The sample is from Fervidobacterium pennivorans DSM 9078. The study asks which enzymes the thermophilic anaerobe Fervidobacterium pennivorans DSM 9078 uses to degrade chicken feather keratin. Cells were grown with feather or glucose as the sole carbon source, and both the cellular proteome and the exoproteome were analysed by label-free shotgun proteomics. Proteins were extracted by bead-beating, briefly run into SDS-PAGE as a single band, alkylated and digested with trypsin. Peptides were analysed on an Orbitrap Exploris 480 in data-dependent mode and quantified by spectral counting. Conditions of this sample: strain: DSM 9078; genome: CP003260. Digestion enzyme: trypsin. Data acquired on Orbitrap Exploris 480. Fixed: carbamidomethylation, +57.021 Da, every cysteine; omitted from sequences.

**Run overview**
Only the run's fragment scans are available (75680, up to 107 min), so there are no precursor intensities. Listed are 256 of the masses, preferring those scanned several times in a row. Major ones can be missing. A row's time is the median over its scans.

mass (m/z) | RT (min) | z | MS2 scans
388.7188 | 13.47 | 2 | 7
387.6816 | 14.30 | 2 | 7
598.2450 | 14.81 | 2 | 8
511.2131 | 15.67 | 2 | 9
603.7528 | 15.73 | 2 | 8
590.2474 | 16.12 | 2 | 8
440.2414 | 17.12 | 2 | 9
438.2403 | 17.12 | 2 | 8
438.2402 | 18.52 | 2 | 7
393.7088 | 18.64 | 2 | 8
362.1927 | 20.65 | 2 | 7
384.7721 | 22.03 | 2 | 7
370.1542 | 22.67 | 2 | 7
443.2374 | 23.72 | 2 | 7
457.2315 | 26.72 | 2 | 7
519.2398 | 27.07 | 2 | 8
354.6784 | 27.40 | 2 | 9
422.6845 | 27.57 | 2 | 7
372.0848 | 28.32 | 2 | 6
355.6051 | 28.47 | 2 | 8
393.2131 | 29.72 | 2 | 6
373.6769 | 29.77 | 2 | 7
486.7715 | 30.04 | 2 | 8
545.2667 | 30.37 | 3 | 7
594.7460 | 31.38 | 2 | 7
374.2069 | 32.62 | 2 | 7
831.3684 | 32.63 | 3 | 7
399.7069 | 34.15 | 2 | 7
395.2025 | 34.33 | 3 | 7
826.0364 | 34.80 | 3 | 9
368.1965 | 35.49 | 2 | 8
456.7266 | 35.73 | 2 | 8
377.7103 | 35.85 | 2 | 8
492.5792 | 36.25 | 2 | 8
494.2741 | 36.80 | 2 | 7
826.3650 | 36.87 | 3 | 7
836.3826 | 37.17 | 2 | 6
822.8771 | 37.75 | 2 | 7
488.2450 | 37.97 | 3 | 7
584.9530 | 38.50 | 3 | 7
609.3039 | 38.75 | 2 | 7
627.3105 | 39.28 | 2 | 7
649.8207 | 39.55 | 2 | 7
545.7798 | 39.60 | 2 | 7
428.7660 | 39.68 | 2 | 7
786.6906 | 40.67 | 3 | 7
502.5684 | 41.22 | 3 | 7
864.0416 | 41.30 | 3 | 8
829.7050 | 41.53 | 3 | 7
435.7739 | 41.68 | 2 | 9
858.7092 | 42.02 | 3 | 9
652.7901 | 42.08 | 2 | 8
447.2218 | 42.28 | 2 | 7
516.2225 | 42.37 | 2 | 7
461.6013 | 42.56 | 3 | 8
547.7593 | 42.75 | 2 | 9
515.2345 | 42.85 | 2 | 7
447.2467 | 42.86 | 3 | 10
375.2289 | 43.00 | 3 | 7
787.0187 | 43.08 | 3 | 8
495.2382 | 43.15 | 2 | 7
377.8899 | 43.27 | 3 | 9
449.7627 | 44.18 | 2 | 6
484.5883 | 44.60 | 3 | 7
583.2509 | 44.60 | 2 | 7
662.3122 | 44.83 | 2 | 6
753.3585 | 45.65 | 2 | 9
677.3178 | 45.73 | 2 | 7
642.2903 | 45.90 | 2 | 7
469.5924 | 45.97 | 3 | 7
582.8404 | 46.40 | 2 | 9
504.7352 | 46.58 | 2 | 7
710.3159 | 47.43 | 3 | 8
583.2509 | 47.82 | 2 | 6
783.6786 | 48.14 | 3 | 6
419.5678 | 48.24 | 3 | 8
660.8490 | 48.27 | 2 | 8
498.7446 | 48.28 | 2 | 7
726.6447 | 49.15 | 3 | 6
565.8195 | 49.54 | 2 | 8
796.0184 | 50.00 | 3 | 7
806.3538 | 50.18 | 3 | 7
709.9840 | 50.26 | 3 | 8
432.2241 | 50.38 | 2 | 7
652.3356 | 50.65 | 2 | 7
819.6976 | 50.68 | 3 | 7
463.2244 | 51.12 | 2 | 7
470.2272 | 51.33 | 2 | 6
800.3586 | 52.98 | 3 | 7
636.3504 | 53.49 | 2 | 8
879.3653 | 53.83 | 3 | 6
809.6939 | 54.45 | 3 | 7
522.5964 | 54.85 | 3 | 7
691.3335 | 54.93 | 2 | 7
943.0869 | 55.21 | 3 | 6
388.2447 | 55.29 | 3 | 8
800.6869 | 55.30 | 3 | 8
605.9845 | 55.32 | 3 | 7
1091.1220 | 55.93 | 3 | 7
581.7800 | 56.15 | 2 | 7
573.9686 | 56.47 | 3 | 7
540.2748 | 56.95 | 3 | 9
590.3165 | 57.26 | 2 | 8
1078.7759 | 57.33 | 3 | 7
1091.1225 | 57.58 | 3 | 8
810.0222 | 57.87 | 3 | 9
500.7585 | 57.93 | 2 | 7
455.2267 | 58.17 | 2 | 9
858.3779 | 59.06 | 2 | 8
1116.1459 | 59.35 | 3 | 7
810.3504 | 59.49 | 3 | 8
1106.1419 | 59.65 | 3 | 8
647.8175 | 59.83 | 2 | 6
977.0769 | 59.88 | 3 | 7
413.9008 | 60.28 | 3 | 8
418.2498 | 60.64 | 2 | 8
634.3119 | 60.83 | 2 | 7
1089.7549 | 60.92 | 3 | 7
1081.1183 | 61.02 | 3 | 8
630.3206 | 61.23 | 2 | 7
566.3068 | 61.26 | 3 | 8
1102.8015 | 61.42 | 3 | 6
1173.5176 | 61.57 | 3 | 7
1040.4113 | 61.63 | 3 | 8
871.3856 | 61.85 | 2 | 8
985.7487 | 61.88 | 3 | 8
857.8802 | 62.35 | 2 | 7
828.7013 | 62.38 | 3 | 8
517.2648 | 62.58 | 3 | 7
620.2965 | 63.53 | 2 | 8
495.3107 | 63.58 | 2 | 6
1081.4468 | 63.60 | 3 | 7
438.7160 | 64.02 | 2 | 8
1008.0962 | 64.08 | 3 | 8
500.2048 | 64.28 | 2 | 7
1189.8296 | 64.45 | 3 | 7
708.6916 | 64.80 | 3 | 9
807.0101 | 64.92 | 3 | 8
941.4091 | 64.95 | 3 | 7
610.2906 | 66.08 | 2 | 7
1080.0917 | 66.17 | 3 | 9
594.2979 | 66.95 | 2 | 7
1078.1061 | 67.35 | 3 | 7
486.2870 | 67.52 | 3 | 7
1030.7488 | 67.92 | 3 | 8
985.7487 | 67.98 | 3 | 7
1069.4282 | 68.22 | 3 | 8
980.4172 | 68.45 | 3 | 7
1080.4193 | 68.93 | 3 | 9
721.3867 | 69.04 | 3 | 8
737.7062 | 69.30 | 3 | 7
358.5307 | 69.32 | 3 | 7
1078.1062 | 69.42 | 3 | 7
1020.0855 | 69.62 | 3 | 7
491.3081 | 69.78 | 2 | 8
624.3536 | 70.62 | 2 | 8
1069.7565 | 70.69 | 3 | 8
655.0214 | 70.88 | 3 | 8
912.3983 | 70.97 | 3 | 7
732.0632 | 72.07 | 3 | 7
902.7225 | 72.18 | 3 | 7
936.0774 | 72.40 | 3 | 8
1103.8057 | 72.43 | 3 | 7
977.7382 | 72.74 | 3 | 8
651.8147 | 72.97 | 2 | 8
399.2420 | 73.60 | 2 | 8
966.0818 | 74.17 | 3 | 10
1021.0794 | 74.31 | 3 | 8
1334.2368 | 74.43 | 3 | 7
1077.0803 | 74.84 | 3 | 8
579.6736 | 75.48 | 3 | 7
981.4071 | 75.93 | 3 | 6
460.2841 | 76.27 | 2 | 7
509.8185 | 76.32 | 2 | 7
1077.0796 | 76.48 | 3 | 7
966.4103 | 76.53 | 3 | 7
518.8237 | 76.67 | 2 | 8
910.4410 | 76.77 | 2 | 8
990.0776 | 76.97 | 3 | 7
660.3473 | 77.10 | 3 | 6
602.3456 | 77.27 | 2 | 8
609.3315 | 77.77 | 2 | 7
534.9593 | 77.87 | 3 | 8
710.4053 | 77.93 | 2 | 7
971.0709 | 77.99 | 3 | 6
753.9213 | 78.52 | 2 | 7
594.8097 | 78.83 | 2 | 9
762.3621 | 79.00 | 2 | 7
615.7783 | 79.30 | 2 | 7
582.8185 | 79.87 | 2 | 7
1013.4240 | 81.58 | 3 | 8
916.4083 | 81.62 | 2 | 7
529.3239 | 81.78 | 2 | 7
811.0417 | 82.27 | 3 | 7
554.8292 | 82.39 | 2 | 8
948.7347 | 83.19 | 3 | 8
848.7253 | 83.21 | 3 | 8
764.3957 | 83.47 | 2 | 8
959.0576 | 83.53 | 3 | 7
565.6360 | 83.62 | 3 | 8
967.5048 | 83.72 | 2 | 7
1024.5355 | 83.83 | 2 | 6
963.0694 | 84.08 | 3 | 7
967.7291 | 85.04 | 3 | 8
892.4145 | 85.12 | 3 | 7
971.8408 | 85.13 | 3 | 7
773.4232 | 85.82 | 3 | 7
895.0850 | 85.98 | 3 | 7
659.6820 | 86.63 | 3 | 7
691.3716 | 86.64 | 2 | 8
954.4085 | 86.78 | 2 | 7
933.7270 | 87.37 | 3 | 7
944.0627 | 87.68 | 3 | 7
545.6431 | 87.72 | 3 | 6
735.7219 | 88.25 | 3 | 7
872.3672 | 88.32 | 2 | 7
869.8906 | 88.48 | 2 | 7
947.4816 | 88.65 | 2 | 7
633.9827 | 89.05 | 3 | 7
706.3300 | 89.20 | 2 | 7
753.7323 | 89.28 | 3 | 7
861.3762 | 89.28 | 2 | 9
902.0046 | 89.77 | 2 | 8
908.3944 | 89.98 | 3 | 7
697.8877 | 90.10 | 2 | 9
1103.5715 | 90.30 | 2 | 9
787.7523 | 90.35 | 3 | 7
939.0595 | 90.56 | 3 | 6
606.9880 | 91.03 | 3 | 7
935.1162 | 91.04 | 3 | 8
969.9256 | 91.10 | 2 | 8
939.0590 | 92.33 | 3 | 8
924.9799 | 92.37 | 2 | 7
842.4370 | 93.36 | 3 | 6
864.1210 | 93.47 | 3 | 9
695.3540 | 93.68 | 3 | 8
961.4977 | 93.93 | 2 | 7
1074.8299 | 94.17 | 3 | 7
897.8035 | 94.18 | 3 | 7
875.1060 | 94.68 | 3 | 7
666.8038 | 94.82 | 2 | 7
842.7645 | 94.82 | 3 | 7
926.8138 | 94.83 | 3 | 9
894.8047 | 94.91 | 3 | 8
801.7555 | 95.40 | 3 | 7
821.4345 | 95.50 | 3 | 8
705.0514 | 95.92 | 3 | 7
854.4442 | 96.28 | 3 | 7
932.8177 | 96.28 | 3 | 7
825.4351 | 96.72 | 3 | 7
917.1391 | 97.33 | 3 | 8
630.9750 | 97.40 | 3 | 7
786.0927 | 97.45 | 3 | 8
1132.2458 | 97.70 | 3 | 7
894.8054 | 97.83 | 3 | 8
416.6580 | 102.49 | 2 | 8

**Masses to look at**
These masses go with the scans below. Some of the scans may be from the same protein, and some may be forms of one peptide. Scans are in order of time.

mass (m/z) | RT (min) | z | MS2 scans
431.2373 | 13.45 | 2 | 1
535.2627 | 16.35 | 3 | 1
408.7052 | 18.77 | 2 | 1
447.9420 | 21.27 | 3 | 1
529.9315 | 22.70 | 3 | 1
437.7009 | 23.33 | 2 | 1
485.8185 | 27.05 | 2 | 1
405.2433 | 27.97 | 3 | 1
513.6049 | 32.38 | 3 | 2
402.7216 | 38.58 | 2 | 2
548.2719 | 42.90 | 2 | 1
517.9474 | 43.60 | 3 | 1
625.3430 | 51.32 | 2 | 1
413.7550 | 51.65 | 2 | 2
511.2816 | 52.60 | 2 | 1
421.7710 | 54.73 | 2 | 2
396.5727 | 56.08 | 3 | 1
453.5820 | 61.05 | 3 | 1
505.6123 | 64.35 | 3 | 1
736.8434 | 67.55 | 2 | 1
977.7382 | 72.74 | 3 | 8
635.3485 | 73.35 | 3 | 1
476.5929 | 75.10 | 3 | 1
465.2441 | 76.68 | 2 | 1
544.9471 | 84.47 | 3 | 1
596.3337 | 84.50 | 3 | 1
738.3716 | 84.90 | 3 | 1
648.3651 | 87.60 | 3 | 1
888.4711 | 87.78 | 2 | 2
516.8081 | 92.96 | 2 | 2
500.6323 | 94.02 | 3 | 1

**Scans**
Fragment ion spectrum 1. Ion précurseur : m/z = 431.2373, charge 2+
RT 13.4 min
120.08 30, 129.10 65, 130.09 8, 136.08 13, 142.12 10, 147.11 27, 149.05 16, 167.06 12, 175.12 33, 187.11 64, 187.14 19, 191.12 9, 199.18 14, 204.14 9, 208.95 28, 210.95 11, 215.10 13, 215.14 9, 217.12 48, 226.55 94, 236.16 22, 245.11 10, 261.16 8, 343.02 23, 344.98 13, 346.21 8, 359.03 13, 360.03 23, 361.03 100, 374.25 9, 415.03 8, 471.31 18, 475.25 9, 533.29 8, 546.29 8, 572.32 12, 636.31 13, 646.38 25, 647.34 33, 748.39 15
Fragment ions: 147.11 (y1 +K), 346.21 (y3 +AQ), 475.25 (y4 +E), 546.29 (y5 +A), 647.34 (y6 +T), 748.39 (y7 +T), 215.14 (b2 +LT), 129.10 (y1-18), 130.09 (y1-17), 187.14 (a2)
Interpretation: LTTAEAQK (very high)

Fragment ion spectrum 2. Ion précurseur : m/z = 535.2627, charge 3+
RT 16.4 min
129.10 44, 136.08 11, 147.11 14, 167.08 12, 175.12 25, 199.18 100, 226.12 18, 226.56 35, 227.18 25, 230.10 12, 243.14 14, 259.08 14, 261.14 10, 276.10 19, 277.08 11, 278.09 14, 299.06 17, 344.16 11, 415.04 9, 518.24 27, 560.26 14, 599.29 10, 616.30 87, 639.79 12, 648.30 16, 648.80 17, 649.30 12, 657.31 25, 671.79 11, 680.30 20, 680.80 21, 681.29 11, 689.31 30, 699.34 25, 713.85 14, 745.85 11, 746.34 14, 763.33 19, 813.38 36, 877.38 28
Fragment ions: 175.12 (y1 +R), 616.30 (y5), 763.33 (y6 +M(ox)), 877.38 (y7 +N), 560.26 (y9(2+) +NK), 689.31 (y11(2+) +EE), 745.85 (y12(2+) +L), 227.18 (b2 +LL), 599.29 (y5-17), 699.34 (y6-64), 813.38 (y7-64), 657.31 (y11-64(2+)), 680.30 (y11-18(2+)), 680.80 (y11-17(2+)), 713.85 (y12-64(2+)), 199.18 (a2)
Interpretation: LLEENKNM(ox)PSQER (very high)

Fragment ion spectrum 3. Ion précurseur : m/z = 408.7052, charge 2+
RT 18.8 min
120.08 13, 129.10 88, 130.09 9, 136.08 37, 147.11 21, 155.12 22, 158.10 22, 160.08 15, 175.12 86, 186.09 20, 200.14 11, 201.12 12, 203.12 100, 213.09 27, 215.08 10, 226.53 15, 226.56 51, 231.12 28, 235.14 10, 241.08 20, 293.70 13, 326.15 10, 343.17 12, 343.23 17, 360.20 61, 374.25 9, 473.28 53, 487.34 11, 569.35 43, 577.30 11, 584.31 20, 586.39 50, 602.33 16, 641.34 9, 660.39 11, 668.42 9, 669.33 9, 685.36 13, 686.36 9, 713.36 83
Fragment ions: no ion series assigned
Interpretation: unidentified

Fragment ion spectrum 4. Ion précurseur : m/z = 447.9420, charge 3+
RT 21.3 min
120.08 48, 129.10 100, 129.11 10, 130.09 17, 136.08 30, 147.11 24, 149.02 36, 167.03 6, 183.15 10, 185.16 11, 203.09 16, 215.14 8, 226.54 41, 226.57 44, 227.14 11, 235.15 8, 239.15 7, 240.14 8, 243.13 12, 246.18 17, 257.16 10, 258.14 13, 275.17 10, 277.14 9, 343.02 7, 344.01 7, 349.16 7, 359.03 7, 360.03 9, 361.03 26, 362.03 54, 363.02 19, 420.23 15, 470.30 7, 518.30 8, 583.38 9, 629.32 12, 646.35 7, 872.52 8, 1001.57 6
Fragment ions: 147.11 (y1 +K), 275.17 (y2 +Q), 518.30 (y4 +KD), 646.35 (y5 +Q), 872.52 (y7 +II), 1001.57 (y8 +E), 470.30 (b4), 583.38 (b5 +I), 129.10 (y1-18), 130.09 (y1-17), 257.16 (y2-18), 258.14 (y2-17), 629.32 (y5-17), 227.14 (b4-17(2+))
Interpretation: KVIEIIQKDQK (very high)

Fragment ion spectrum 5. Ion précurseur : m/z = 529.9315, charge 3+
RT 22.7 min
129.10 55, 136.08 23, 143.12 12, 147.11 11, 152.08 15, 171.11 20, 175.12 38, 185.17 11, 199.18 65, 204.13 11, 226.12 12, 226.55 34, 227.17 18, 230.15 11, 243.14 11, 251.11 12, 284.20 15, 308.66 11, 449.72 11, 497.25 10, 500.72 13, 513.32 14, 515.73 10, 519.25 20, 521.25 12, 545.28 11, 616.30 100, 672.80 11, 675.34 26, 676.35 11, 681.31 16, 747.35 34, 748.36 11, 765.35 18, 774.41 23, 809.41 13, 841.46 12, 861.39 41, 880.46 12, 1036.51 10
Relative to scan 2, the neutral mass is about 15.99 Da lighter. Shared peaks include that scan's b2, y1 and y5. Moved by the same mass, divided by the ion's charge: scan 2's y6 to 747.35, y7 to 861.39, y11(2+) to 681.31.
Fragment ions: 175.12 (y1 +R), 519.25 (y4 +SQE), 616.30 (y5 +P), 308.66 (y5(2+)), 747.35 (y6 +M), 861.39 (y7 +N), 681.31 (y11(2+)), 227.17 (b2 +LL), 199.18 (a2), 243.14 (internal-NK)
Interpretation: LLEENKNMPSQER (very high)

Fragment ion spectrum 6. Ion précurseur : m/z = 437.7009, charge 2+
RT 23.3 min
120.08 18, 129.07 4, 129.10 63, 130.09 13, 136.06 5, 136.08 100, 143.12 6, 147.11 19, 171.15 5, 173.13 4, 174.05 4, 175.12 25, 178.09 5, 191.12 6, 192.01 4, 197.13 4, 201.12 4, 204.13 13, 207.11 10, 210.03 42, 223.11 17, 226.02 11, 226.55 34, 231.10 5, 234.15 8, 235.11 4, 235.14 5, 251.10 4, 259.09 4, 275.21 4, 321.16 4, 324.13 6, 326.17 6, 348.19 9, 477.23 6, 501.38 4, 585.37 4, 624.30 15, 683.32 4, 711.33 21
Fragment ions: 147.11 (y1 +K), 234.15 (y2 +S), 348.19 (y3 +N), 477.23 (y4 +E), 624.30 (y5 +F), 711.33 (y6 +S), 251.10 (b2 +YS), 129.10 (y1-18), 130.09 (y1-17), 223.11 (a2), 207.11 (internal-SF-28), 235.11 (internal-SF), 120.08 (F immonium), 136.08 (Y immonium)
Interpretation: YSFENSK (very high)

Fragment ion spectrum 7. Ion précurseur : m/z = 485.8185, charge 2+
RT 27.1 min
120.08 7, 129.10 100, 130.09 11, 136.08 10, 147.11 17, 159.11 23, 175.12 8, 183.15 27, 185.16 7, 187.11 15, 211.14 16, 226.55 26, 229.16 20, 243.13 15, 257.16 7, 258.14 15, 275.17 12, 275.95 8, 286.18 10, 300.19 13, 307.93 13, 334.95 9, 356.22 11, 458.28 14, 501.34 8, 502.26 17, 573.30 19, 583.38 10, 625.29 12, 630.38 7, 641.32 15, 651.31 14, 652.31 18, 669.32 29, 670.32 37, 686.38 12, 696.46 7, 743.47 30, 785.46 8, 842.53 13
Compared with scan 4, this peptide measures about 371.18 Da lighter. The peaks in common include that scan's b5, y1 and y2. Shifted by that mass: scan 4's y7 to 501.34 (y4 here), y8 to 630.38 (y5 here).
Fragment ions: 147.11 (y1 +K), 275.17 (y2 +Q), 501.34 (y4 +II), 630.38 (y5 +E), 743.47 (y6 +I), 842.53 (y7 +V), 583.38 (b5), 696.46 (b6 +I), 129.10 (y1-18), 130.09 (y1-17), 257.16 (y2-18), 258.14 (y2-17), 211.14 (b2-17), 356.22 (internal-IEI)
Interpretation: KVIEIIQK (very high)

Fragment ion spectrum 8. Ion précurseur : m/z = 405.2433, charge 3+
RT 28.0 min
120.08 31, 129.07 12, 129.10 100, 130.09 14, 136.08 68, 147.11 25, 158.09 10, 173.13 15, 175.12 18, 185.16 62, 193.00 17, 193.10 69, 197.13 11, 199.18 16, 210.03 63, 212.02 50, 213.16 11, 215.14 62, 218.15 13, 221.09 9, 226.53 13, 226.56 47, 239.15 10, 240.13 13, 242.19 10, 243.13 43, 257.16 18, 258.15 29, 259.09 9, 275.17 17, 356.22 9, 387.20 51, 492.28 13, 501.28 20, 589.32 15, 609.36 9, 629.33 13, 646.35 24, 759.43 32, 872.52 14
Against scan 4, the neutral mass is about 128.10 Da lighter. Shared peaks include that scan's y1, y2, y5 and y7.
Fragment ions: 147.11 (y1 +K), 275.17 (y2 +Q), 646.35 (y5 +QKD), 759.43 (y6 +I), 872.52 (y7 +I), 501.28 (y8(2+) +E), 213.16 (b2 +VI), 129.10 (y1-18), 130.09 (y1-17), 257.16 (y2-18), 258.15 (y2-17), 629.33 (y5-17), 492.28 (y8-18(2+)), 185.16 (a2), 356.22 (internal-IEI)
Interpretation: VIEIIQKDQK (very high)

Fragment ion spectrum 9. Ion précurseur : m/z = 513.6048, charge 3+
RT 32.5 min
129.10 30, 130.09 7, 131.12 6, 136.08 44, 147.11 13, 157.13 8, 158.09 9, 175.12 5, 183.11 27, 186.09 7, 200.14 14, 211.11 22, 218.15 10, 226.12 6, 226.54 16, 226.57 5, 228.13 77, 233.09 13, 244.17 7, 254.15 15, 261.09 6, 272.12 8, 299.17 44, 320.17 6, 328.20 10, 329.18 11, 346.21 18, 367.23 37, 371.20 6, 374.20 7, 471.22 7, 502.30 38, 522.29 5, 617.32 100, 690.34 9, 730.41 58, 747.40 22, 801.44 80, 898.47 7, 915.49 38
Fragment ions: 147.11 (y1 +K), 218.15 (y2 +A), 690.34 (y8), 320.17 (b5(2+)), 129.10 (y1-18), 130.09 (y1-17), 200.14 (y2-18)
Interpretation: IM(ox)IHQPLGGAEGTAK (high)

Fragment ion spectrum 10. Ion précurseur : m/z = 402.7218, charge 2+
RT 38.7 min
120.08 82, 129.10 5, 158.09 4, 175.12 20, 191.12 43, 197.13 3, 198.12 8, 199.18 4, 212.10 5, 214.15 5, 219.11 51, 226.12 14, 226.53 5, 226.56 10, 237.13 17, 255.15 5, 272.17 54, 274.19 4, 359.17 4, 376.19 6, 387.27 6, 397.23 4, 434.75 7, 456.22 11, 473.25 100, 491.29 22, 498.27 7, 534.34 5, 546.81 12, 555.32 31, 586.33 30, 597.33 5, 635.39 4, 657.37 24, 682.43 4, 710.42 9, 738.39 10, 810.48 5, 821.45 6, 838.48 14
Fragment ions: 175.12 (y1 +R), 376.19 (y3 +NS), 473.25 (y4 +P), 237.13 (y4(2+)), 586.33 (y5 +L), 657.37 (y6 +A), 219.11 (b2 +FA), 158.09 (y1-17), 359.17 (y3-17), 456.22 (y4-17), 191.12 (a2), 212.10 (internal-PN), 120.08 (F immonium)
Interpretation: FALPNSR (very high)

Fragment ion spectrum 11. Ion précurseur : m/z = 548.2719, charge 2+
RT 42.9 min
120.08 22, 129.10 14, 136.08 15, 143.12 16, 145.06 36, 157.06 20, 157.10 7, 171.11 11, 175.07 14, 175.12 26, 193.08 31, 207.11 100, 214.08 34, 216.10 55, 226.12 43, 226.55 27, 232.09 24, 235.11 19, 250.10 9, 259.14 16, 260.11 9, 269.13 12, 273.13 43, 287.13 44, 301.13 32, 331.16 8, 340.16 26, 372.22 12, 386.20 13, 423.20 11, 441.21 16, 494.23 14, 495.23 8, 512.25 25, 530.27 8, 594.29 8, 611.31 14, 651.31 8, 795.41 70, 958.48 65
Fragment ions: 175.12 (y1 +R), 795.41 (y6), 958.48 (y7 +Y), 301.13 (b2 +HY), 259.14 (y2-17), 273.13 (a2), 136.08 (Y immonium)
Interpretation: HYGYIWTR (low)

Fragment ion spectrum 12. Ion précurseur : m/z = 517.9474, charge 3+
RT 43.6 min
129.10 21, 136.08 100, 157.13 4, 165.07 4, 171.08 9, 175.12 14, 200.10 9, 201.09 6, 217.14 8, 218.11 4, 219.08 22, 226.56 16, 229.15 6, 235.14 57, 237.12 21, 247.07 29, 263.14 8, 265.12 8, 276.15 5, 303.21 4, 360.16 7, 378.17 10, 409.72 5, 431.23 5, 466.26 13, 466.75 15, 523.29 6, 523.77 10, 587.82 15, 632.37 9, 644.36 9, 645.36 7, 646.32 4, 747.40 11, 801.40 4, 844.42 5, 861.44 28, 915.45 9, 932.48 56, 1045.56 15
Fragment ions: no ion series assigned
Interpretation: none found
Several fragments fit a peptide of similar m/z: YVDMIANDDTIKR/3 at m/z 518.59, with 175.12 (y1), 263.14 (b2), 303.21 (y2), 378.17 (b3), 632.37 (y5), 747.40 (y6), 861.44 (y7), 932.48 (y8), 1045.56 (y9)

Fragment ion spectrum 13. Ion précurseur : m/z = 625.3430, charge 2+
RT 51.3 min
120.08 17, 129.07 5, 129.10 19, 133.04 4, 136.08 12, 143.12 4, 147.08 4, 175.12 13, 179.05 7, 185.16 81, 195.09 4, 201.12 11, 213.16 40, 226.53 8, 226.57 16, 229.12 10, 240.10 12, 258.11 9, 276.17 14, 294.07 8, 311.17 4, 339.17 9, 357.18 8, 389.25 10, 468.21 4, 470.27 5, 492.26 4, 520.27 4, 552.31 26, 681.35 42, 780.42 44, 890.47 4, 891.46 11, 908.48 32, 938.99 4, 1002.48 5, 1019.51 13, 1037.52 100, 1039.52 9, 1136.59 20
Fragment ions: 175.12 (y1 +R), 276.17 (y2 +T), 389.25 (y3 +I), 552.31 (y4 +Y), 681.35 (y5 +E), 780.42 (y6 +V), 908.48 (y7 +Q), 1037.52 (y8 +E), 1136.59 (y9 +V), 213.16 (b2 +IV), 470.27 (b4 +EQ), 890.47 (y7-18), 891.46 (y7-17), 1019.51 (y8-18), 185.16 (a2), 201.12 (internal-VE-28), 229.12 (internal-VE), 240.10 (internal-EQ-18), 258.11 (internal-EQ), 339.17 (internal-VEQ-18), 357.18 (internal-VEQ), 136.08 (Y immonium)
Interpretation: IVEQVEYITR (very high)

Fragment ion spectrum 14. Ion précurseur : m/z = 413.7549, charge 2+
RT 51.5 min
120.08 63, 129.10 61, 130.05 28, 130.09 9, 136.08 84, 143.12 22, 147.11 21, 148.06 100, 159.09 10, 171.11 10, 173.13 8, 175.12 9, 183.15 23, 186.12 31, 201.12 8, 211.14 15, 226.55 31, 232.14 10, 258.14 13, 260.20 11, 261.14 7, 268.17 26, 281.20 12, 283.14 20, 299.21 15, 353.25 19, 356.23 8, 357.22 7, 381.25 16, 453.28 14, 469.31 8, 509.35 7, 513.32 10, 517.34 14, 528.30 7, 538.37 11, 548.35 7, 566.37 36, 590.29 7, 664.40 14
Fragment ions: 148.06 (y1 +E), 261.14 (y2 +I), 528.30 (y5 +PLG), 186.12 (b2 +GK), 299.21 (b3 +I), 509.35 (b5 +PL), 566.37 (b6 +G), 130.05 (y1-18), 281.20 (b3-18), 548.35 (b6-18), 268.17 (internal-PLG)
Interpretation: GKIPLGIE (very high)

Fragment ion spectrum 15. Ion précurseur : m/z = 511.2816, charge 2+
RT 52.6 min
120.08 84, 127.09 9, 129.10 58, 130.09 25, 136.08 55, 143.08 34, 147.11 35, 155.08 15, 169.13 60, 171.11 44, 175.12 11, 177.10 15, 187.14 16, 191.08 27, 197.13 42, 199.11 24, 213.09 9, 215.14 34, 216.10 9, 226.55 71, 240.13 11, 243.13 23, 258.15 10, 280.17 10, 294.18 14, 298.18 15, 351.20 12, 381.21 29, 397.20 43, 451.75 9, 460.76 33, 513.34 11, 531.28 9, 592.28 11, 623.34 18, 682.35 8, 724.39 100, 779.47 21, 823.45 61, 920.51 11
Fragment ions: 147.11 (y1 +K), 294.18 (y2 +F), 381.21 (y3 +S), 623.34 (y5 +LE), 724.39 (y6 +T), 823.45 (y7 +V), 920.51 (y8 +P), 460.76 (y8(2+)), 199.11 (b2 +TP), 298.18 (b3 +V), 129.10 (y1-18), 130.09 (y1-17), 451.75 (y8-18(2+)), 280.17 (b3-18), 171.11 (a2), 169.13 (internal-PV-28), 187.14 (internal-TL-28), 197.13 (internal-PV), 215.14 (internal-TL), 243.13 (internal-LE), 120.08 (F immonium)
Interpretation: TPVTLESFK (very high)

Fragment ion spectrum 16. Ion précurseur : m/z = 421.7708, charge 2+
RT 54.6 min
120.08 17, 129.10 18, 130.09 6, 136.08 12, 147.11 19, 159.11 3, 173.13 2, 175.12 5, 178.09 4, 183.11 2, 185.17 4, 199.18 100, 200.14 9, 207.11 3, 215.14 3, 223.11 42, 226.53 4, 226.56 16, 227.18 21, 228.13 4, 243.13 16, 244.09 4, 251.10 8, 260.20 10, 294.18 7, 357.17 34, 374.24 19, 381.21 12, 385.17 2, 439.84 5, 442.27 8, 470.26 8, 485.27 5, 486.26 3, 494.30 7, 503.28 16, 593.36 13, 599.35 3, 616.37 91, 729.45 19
Fragment ions: 147.11 (y1 +K), 260.20 (y2 +L), 374.24 (y3 +N), 503.28 (y4 +E), 616.37 (y5 +L), 729.45 (y6 +I), 227.18 (b2 +LI), 129.10 (y1-18), 130.09 (y1-17), 485.27 (y4-18), 199.18 (a2), 200.14 (internal-NL-28), 215.14 (internal-LE-28), 228.13 (internal-NL), 243.13 (internal-LE), 244.09 (internal-EN), 357.17 (internal-LEN), 470.26 (internal-ILEN)
Interpretation: LILENLK (low) or LLIENIK (low)
These differ only by I and L, which have the same mass.

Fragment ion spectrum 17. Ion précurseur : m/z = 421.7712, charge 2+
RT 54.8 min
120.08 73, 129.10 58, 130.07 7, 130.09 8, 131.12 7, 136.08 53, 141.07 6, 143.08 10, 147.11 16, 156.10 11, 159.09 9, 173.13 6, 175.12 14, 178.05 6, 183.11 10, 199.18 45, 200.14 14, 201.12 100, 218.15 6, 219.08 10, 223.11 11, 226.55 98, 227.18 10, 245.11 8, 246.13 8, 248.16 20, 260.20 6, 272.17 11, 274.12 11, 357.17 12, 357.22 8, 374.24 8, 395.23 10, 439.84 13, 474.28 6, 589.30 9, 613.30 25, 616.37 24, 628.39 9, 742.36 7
Fragment ions: 147.11 (y1 +K), 260.20 (y2 +L), 374.24 (y3 +N), 616.37 (y5 +LE), 227.18 (b2 +LI), 129.10 (y1-18), 130.09 (y1-17), 199.18 (a2)
Interpretation: LILENLK (very low) or LLIENIK (very low)
These differ only by I and L, which have the same mass.

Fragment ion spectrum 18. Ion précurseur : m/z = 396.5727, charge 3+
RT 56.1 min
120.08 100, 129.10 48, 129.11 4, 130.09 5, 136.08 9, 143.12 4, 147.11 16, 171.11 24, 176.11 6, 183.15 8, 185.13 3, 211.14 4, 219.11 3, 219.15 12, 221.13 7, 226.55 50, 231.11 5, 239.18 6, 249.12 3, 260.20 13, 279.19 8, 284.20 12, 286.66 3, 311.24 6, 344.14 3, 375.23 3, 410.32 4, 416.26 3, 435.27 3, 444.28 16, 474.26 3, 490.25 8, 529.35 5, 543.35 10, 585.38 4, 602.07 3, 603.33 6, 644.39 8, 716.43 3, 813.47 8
Fragment ions: 147.11 (y1 +K), 260.20 (y2 +L), 375.23 (y3 +D), 490.25 (y4 +D), 603.33 (y5 +L), 716.43 (y6 +I), 585.38 (b5), 813.47 (b7 +LD), 129.10 (y1-18), 130.09 (y1-17), 219.15 (a2), 120.08 (F immonium)
Interpretation: FVKPILDDLK (very high)

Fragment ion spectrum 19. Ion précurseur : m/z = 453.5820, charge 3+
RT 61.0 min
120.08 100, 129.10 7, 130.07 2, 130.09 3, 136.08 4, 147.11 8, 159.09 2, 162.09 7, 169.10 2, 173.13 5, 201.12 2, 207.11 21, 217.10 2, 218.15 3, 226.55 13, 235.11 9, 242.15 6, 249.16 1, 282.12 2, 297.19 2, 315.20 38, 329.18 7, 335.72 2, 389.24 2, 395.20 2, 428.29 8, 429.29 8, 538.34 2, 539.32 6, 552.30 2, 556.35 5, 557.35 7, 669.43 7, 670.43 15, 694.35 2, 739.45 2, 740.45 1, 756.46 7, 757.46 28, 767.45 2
Fragment ions: 147.11 (y1 +K), 389.24 (y3 +LE), 552.30 (y4 +Y), 282.12 (b3 +SHG), 395.20 (b4 +L), 694.35 (b7 +IAD), 129.10 (y1-18), 130.09 (y1-17), 136.08 (Y immonium)
Interpretation: SHGLIADIYLEK (high)

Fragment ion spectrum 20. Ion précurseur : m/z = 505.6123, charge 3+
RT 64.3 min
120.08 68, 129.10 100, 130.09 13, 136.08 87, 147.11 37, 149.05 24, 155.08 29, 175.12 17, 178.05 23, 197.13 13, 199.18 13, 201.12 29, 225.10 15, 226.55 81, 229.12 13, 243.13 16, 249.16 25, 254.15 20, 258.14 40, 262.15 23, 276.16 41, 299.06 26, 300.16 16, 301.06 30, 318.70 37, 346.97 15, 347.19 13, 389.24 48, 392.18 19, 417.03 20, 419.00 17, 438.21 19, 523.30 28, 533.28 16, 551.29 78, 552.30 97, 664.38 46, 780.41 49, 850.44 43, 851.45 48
Relative to scan 19, the neutral mass is about 156.09 Da heavier. Shared peaks include that scan's y1, y3 and y4. Moved by the same mass: that scan's b3 to 438.21 (b5 here), b4 to 551.29 (b6 here), b7 to 850.44 (b9 here).
Fragment ions: 147.11 (y1 +K), 276.16 (y2 +E), 389.24 (y3 +L), 552.30 (y4 +Y), 780.41 (y6 +DI), 851.45 (y7 +A), 438.21 (b5), 551.29 (b6 +L), 664.38 (b7 +I), 850.44 (b9 +AD), 130.09 (y1-17), 258.14 (y2-18), 533.28 (b6-18), 129.10 (a2), 523.30 (a6), 201.12 (internal-DI-28), 225.10 (internal-SH), 229.12 (internal-DI), 243.13 (internal-LE), 300.16 (internal-IAD), 392.18 (internal-DIY), 136.08 (Y immonium)
Interpretation: GVSHGLIADIYLEK (very high)

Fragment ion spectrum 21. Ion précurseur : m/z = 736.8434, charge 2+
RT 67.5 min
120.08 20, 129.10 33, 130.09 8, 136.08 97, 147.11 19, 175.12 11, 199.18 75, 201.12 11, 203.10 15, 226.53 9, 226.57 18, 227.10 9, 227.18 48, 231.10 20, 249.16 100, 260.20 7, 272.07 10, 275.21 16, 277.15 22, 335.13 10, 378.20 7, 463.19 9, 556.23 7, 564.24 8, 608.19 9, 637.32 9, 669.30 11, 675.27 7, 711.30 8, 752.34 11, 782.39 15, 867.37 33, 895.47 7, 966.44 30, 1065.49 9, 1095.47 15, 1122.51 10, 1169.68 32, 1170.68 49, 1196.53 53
Fragment ions: 147.11 (y1 +K), 260.20 (y2 +I), 637.32 (y5 +DDF), 752.34 (y6 +D), 867.37 (y7 +D), 966.44 (y8 +V), 1095.47 (y9 +E), 1196.53 (y10 +T), 277.15 (b2 +YI), 378.20 (b3 +T), 129.10 (y1-18), 130.09 (y1-17), 249.16 (a2), 203.10 (internal-TE-28), 231.10 (internal-TE), 120.08 (F immonium), 136.08 (Y immonium)
Interpretation: YITEVDDDDFIK (very high)

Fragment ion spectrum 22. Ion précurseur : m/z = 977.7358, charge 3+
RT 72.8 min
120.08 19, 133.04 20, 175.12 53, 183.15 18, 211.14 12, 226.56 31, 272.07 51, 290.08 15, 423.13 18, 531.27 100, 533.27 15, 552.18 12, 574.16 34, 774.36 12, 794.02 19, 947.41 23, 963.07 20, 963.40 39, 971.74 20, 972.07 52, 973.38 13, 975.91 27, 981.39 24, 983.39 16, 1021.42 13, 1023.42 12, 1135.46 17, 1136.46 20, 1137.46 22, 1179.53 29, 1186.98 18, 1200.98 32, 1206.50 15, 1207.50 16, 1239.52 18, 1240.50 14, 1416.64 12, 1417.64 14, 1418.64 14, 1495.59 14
Fragment ions: no ion series assigned
Interpretation: unknown

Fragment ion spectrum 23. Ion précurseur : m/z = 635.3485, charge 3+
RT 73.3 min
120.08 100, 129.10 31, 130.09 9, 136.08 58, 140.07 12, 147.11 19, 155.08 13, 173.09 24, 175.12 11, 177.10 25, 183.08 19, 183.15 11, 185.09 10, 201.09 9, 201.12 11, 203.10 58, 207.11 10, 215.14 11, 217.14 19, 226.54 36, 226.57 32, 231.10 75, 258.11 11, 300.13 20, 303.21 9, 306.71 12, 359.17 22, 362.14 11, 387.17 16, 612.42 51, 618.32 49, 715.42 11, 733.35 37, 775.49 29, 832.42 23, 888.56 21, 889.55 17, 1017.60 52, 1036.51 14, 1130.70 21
Fragment ions: 147.11 (y1 +K), 612.42 (y5), 306.71 (y5(2+)), 775.49 (y6 +Y), 888.56 (y7 +L), 1017.60 (y8 +E), 1130.70 (y9 +I), 715.42 (y13(2+)), 231.10 (b2 +TE), 362.14 (b3 +M), 129.10 (y1-18), 130.09 (y1-17), 203.10 (a2), 300.13 (internal-GGNA), 136.08 (Y immonium)
Interpretation: TEMIGGNAIELYPIVRK (very high)

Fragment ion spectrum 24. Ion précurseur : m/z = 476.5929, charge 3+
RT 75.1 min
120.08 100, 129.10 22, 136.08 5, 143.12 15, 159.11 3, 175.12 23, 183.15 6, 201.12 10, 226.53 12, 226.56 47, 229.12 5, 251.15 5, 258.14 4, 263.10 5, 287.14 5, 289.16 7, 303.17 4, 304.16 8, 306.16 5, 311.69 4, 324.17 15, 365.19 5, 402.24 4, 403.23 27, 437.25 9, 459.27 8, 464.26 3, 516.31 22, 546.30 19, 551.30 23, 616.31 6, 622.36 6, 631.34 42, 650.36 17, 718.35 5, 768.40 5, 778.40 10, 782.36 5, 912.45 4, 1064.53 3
Fragment ions: 175.12 (y1 +R), 304.16 (y2 +E), 403.23 (y3 +V), 516.31 (y4 +I), 631.34 (y5 +D), 778.40 (y6 +F), 324.17 (b3 +SVH), 437.25 (b4 +L), 551.30 (b5 +N), 650.36 (b6 +V), 912.45 (b8 +FD), 287.14 (y2-17), 306.16 (b3-18), 159.11 (a2), 622.36 (a6), 201.12 (internal-DI-28), 229.12 (internal-DI), 251.15 (internal-HL), 263.10 (internal-FD), 365.19 (internal-HLN), 464.26 (internal-VHLN), 120.08 (F immonium)
Interpretation: SVHLNVFDIVER (very high)

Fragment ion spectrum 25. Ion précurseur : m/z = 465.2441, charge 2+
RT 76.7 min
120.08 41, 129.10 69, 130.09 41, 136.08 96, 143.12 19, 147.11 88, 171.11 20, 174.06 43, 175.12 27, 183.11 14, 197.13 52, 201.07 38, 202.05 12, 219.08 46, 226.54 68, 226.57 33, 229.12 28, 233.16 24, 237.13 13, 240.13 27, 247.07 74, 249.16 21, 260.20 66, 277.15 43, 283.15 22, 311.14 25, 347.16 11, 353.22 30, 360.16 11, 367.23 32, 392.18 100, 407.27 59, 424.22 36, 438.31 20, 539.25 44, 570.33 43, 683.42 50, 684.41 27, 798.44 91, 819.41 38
Fragment ions: 147.11 (y1 +K), 260.20 (y2 +I), 407.27 (y3 +F), 570.33 (y4 +Y), 683.42 (y5 +L), 798.44 (y6 +D), 247.07 (b2 +MD), 360.16 (b3 +L), 129.10 (y1-18), 130.09 (y1-17), 277.15 (y4-17(2+)), 219.08 (a2), 229.12 (internal-DL), 283.15 (internal-YF-28), 311.14 (internal-YF), 392.18 (internal-DLY), 424.22 (internal-LYF), 539.25 (internal-DLYF), 120.08 (F immonium), 136.08 (Y immonium)
Interpretation: MDLYFIK (very high)

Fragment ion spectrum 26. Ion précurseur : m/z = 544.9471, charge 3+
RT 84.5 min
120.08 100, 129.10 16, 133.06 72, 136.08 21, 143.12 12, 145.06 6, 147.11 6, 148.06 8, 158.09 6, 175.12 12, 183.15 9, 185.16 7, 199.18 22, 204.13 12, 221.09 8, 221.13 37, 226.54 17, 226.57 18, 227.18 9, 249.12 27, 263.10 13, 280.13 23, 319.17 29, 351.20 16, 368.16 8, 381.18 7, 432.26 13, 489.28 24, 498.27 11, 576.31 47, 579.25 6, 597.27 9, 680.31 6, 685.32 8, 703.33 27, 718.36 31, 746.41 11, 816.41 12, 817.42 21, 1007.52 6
Fragment ions: 147.11 (y1 +K), 204.13 (y2 +G), 351.20 (y3 +F), 498.27 (y4 +F), 718.36 (y6 +GY), 817.42 (y7 +V), 703.33 (b7), 816.41 (b8 +I), 129.10 (y1-18), 685.32 (b7-18), 368.16 (internal-GYF), 120.08 (F immonium), 136.08 (Y immonium)
Interpretation: SKGTAEEIVGYFFGK (very high)

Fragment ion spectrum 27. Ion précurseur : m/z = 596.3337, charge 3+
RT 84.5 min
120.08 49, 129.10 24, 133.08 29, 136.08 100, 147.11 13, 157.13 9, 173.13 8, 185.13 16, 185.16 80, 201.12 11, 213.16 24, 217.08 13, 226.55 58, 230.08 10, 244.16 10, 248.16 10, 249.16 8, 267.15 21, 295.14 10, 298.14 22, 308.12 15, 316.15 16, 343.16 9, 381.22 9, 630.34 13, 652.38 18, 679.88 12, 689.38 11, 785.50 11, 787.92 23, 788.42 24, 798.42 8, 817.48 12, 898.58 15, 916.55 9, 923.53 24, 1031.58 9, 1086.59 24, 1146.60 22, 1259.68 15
Fragment ions: 147.11 (y1 +K), 248.16 (y2 +T), 689.38 (y6), 817.48 (y7 +K), 916.55 (y8 +V), 1031.58 (y9 +D), 1146.60 (y10 +D), 1259.68 (y11 +L), 630.34 (y11(2+)), 679.88 (y12(2+) +V), 787.92 (y14(2+) +DT), 213.16 (b2 +LV), 129.10 (y1-18), 185.16 (a2), 298.14 (internal-VDT-18), 316.15 (internal-VDT), 788.42 (y14(2+) 13C)
Interpretation: LVDTVLDDVKELAQTK (very high)
Another precursor seems to contribute: SGYLALVYGTLTVAHPK/3 at m/z 597.33, with 244.16 (y2), 308.12 (b3), 381.22 (y3), 652.38 (y6), 923.53 (y9), 1086.59 (y10)

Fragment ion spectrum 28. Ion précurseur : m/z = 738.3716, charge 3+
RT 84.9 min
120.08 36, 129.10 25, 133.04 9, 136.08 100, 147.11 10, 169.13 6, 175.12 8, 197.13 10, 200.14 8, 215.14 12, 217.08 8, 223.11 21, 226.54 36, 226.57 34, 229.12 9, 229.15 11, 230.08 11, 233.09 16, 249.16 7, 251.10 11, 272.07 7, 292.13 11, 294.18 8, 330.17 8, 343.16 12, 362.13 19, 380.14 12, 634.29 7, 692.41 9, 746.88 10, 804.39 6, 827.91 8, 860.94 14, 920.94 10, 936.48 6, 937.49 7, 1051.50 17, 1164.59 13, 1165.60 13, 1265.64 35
Fragment ions: 147.11 (y1 +K), 294.18 (y2 +F), 692.41 (y5 +IRE), 936.48 (y7 +ED), 1051.50 (y8 +D), 1164.59 (y9 +L), 1265.64 (y10 +T), 746.88 (y12(2+) +NI), 804.39 (y13(2+) +D), 860.94 (y14(2+) +I), 251.10 (b2 +YS), 380.14 (b3 +E), 129.10 (y1-18), 233.09 (b2-18), 362.13 (b3-18), 223.11 (a2), 197.13 (internal-IT-18), 215.14 (internal-IT), 217.08 (internal-SE), 229.12 (internal-ID), 230.08 (internal-DN), 343.16 (internal-IDN), 120.08 (F immonium), 136.08 (Y immonium), 937.49 (y7 13C), 1165.60 (y9 13C)
Interpretation: YSEIIDNITLDEDIREFK (very high)

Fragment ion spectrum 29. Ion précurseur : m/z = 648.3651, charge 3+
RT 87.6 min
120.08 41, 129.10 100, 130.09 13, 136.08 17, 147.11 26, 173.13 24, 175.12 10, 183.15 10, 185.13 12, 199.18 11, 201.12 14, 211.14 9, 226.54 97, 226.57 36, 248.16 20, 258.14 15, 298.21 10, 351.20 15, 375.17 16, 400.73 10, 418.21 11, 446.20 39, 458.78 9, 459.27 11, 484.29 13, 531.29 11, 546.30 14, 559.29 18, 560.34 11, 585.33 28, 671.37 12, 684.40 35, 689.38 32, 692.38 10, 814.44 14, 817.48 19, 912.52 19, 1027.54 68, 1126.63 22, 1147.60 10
Compared with scan 27, the neutral mass is about 156.09 Da heavier. The peaks in common include that scan's y1, y2, y6 and y7.
Fragment ions: 147.11 (y1 +K), 248.16 (y2 +T), 560.34 (y5 +LAQ), 689.38 (y6 +E), 817.48 (y7 +K), 458.78 (y8(2+) +V), 484.29 (b4), 585.33 (b5 +T), 684.40 (b6 +V), 912.52 (b8 +LD), 1027.54 (b9 +D), 692.38 (b12(2+) +VKE), 129.10 (y1-18), 130.09 (y1-17), 671.37 (y6-18), 400.73 (y7-17(2+))
Interpretation: RLVDTVLDDVKELAQTK (very high)

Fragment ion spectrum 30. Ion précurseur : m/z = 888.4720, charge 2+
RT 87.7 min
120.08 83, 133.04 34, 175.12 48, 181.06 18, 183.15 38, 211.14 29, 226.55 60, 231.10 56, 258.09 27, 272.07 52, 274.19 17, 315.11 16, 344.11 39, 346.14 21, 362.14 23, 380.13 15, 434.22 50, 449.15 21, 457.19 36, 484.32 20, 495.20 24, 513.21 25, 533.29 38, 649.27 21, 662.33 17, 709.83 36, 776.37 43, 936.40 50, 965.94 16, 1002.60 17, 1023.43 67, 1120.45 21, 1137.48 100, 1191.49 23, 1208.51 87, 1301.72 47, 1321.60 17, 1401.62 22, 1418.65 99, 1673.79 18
Against scan 23, this peptide measures about 128.09 Da lighter. The peaks in common include that scan's b2 and b3. Moved by the same mass: scan 23's y5 to 484.32 (y4 here), y9 to 1002.60 (y8 here).
Fragment ions: 175.12 (y1 +R), 274.19 (y2 +V), 484.32 (y4 +PI), 1002.60 (y8), 1301.72 (y12), 231.10 (b2 +TE), 362.14 (b3 +M)
Interpretation: TEMIGGNAIELYPIVR (high)

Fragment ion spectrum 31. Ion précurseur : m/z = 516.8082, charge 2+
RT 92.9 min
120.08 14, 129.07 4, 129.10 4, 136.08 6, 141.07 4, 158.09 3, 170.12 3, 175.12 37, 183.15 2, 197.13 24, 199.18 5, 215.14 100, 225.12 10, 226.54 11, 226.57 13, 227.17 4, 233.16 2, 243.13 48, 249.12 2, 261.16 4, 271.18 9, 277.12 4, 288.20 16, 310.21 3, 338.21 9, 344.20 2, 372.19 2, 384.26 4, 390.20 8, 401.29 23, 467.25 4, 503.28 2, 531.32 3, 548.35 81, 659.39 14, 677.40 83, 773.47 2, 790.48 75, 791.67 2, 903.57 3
Fragment ions: 175.12 (y1 +R), 288.20 (y2 +I), 401.29 (y3 +L), 548.35 (y4 +F), 677.40 (y5 +E), 790.48 (y6 +L), 903.57 (y7 +L), 243.13 (b2 +EL), 158.09 (y1-17), 271.18 (y2-17), 384.26 (y3-17), 659.39 (y5-18), 225.12 (b2-18), 338.21 (b3-18), 467.25 (b4-18), 215.14 (a2), 199.18 (internal-LL-28), 227.17 (internal-LL), 233.16 (internal-FL-28), 249.12 (internal-EF-28), 261.16 (internal-FL), 277.12 (internal-EF), 390.20 (internal-LEF), 503.28 (internal-LLEF), 120.08 (F immonium)
Interpretation: ELLEFLIR (low) or ELLEFLLR (low)
These differ only by I and L, which have the same mass.

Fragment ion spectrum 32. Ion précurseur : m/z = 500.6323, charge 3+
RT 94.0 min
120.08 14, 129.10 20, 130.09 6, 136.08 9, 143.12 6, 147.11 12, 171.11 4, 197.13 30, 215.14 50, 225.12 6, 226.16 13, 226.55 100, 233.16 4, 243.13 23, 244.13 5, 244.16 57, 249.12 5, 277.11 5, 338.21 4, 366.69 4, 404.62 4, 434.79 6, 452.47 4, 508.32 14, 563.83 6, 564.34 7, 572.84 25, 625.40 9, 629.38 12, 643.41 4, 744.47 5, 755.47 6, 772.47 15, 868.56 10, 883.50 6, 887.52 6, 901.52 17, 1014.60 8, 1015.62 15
Fragment ions: 147.11 (y1 +K), 244.16 (y2 +P), 755.47 (y6), 868.56 (y7 +L), 434.79 (y7(2+)), 1015.62 (y8 +F), 508.32 (y8(2+)), 572.84 (y9(2+) +E), 629.38 (y10(2+) +L), 243.13 (b2 +EL), 1014.60 (b8), 564.34 (b9(2+) +I), 129.10 (y1-18), 130.09 (y1-17), 226.16 (y2-18), 563.83 (y9-18(2+)), 225.12 (b2-18), 338.21 (b3-18), 215.14 (a2), 120.08 (F immonium)
Interpretation: ELLEFLIRIEPK (low) or ELLEFLLRIEPK (low)
These differ only by I and L, which have the same mass.

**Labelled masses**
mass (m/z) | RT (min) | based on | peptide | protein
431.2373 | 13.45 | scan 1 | LTTAEAQK | Glycosyl transferase (H9UEF8)
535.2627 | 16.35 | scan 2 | LLEENKNM(ox)PSQER | Glycosyl transferase (H9UEF8)
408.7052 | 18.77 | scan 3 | unknown | -
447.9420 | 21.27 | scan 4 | KVIEIIQKDQK | Glycosyl transferase (H9UEF8)
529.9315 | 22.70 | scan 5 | LLEENKNMPSQER | Glycosyl transferase (H9UEF8)
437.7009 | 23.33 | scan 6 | YSFENSK | histidine kinase (H9UEB0)
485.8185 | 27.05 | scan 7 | KVIEIIQK | Glycosyl transferase (H9UEF8)
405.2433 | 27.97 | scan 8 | VIEIIQKDQK | Glycosyl transferase (H9UEF8)
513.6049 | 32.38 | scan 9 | IM(ox)IHQPLGGAEGTAK | clpP
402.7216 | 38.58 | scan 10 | FALPNSR | clpP
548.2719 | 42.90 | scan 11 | HYGYIWTR (uncertain) | Glycosyl transferase (H9UEF8), if the peptide is right
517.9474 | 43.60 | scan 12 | unknown | -
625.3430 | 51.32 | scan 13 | IVEQVEYITR | histidine kinase (H9UEB0)
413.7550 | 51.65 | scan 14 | GKIPLGIE | DUF4899 domain-containing protein (H9U9N5)
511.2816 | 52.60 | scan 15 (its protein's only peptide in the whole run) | TPVTLESFK | CAAX amino terminal protease family (H9UB29) (rests on one peptide)
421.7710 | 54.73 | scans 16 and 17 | LILENLK (I or L uncertain) | Glycosyl transferase (H9UEF8)
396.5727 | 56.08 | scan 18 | FVKPILDDLK | Glycosyl transferase (H9UEF8)
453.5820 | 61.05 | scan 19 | SHGLIADIYLEK | Glycosyl transferase (H9UEF8)
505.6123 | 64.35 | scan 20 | GVSHGLIADIYLEK | Glycosyl transferase (H9UEF8)
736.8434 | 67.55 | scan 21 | YITEVDDDDFIK | Glycosyl transferase (H9UEF8)
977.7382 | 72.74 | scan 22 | unknown | -
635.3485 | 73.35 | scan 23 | TEMIGGNAIELYPIVRK | Glycosyl transferase (H9UEF8)
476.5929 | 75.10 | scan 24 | SVHLNVFDIVER | Glycosyl transferase (H9UEF8)
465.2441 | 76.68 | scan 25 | MDLYFIK | DUF4899 domain-containing protein (H9U9N5)
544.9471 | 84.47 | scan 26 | SKGTAEEIVGYFFGK | DUF4899 domain-containing protein (H9U9N5)
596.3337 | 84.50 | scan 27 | LVDTVLDDVKELAQTK | histidine kinase (H9UEB0)
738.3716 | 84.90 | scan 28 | YSEIIDNITLDEDIREFK | DUF4899 domain-containing protein (H9U9N5)
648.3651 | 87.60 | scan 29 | RLVDTVLDDVKELAQTK | histidine kinase (H9UEB0)
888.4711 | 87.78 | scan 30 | TEMIGGNAIELYPIVR | Glycosyl transferase (H9UEF8)
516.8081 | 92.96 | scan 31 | ELLEFLIR (I or L uncertain) | Glycosyl transferase (H9UEF8)
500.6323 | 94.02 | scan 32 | ELLEFLIRIEPK (I or L uncertain) | Glycosyl transferase (H9UEF8)

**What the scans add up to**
- Scans 1, 2, 4, 5, 7, 8, 16, 18, 19, 20, 21, 23, 24, 30, 31 and 32: 15 peptides of Glycosyl transferase (Ferpe_1851, H9UEF8). These scans cover residues 191-203, 213-239, 266-277, 362-369, 377-388, 404-415, 439-445, 506-519 and 542-551 of its 878 residues. Scans 11 and 17 may belong here too.
- Scans 6, 13, 27 and 29: 4 peptides of histidine kinase (Ferpe_1800, H9UEB0). These scans cover residues 174-183, 200-216 and 250-256 of its 337 residues.
- Scans 9 and 10: 2 peptides of ATP-dependent Clp protease proteolytic subunit (clpP, H9UD66). These scans cover residues 124-145 of its 206 residues.
- Scans 14, 25, 26 and 28: 4 peptides of DUF4899 domain-containing protein (Ferpe_0066, H9U9N5). These scans cover residues 1-7, 12-26, 42-59 and 94-101 of its 328 residues.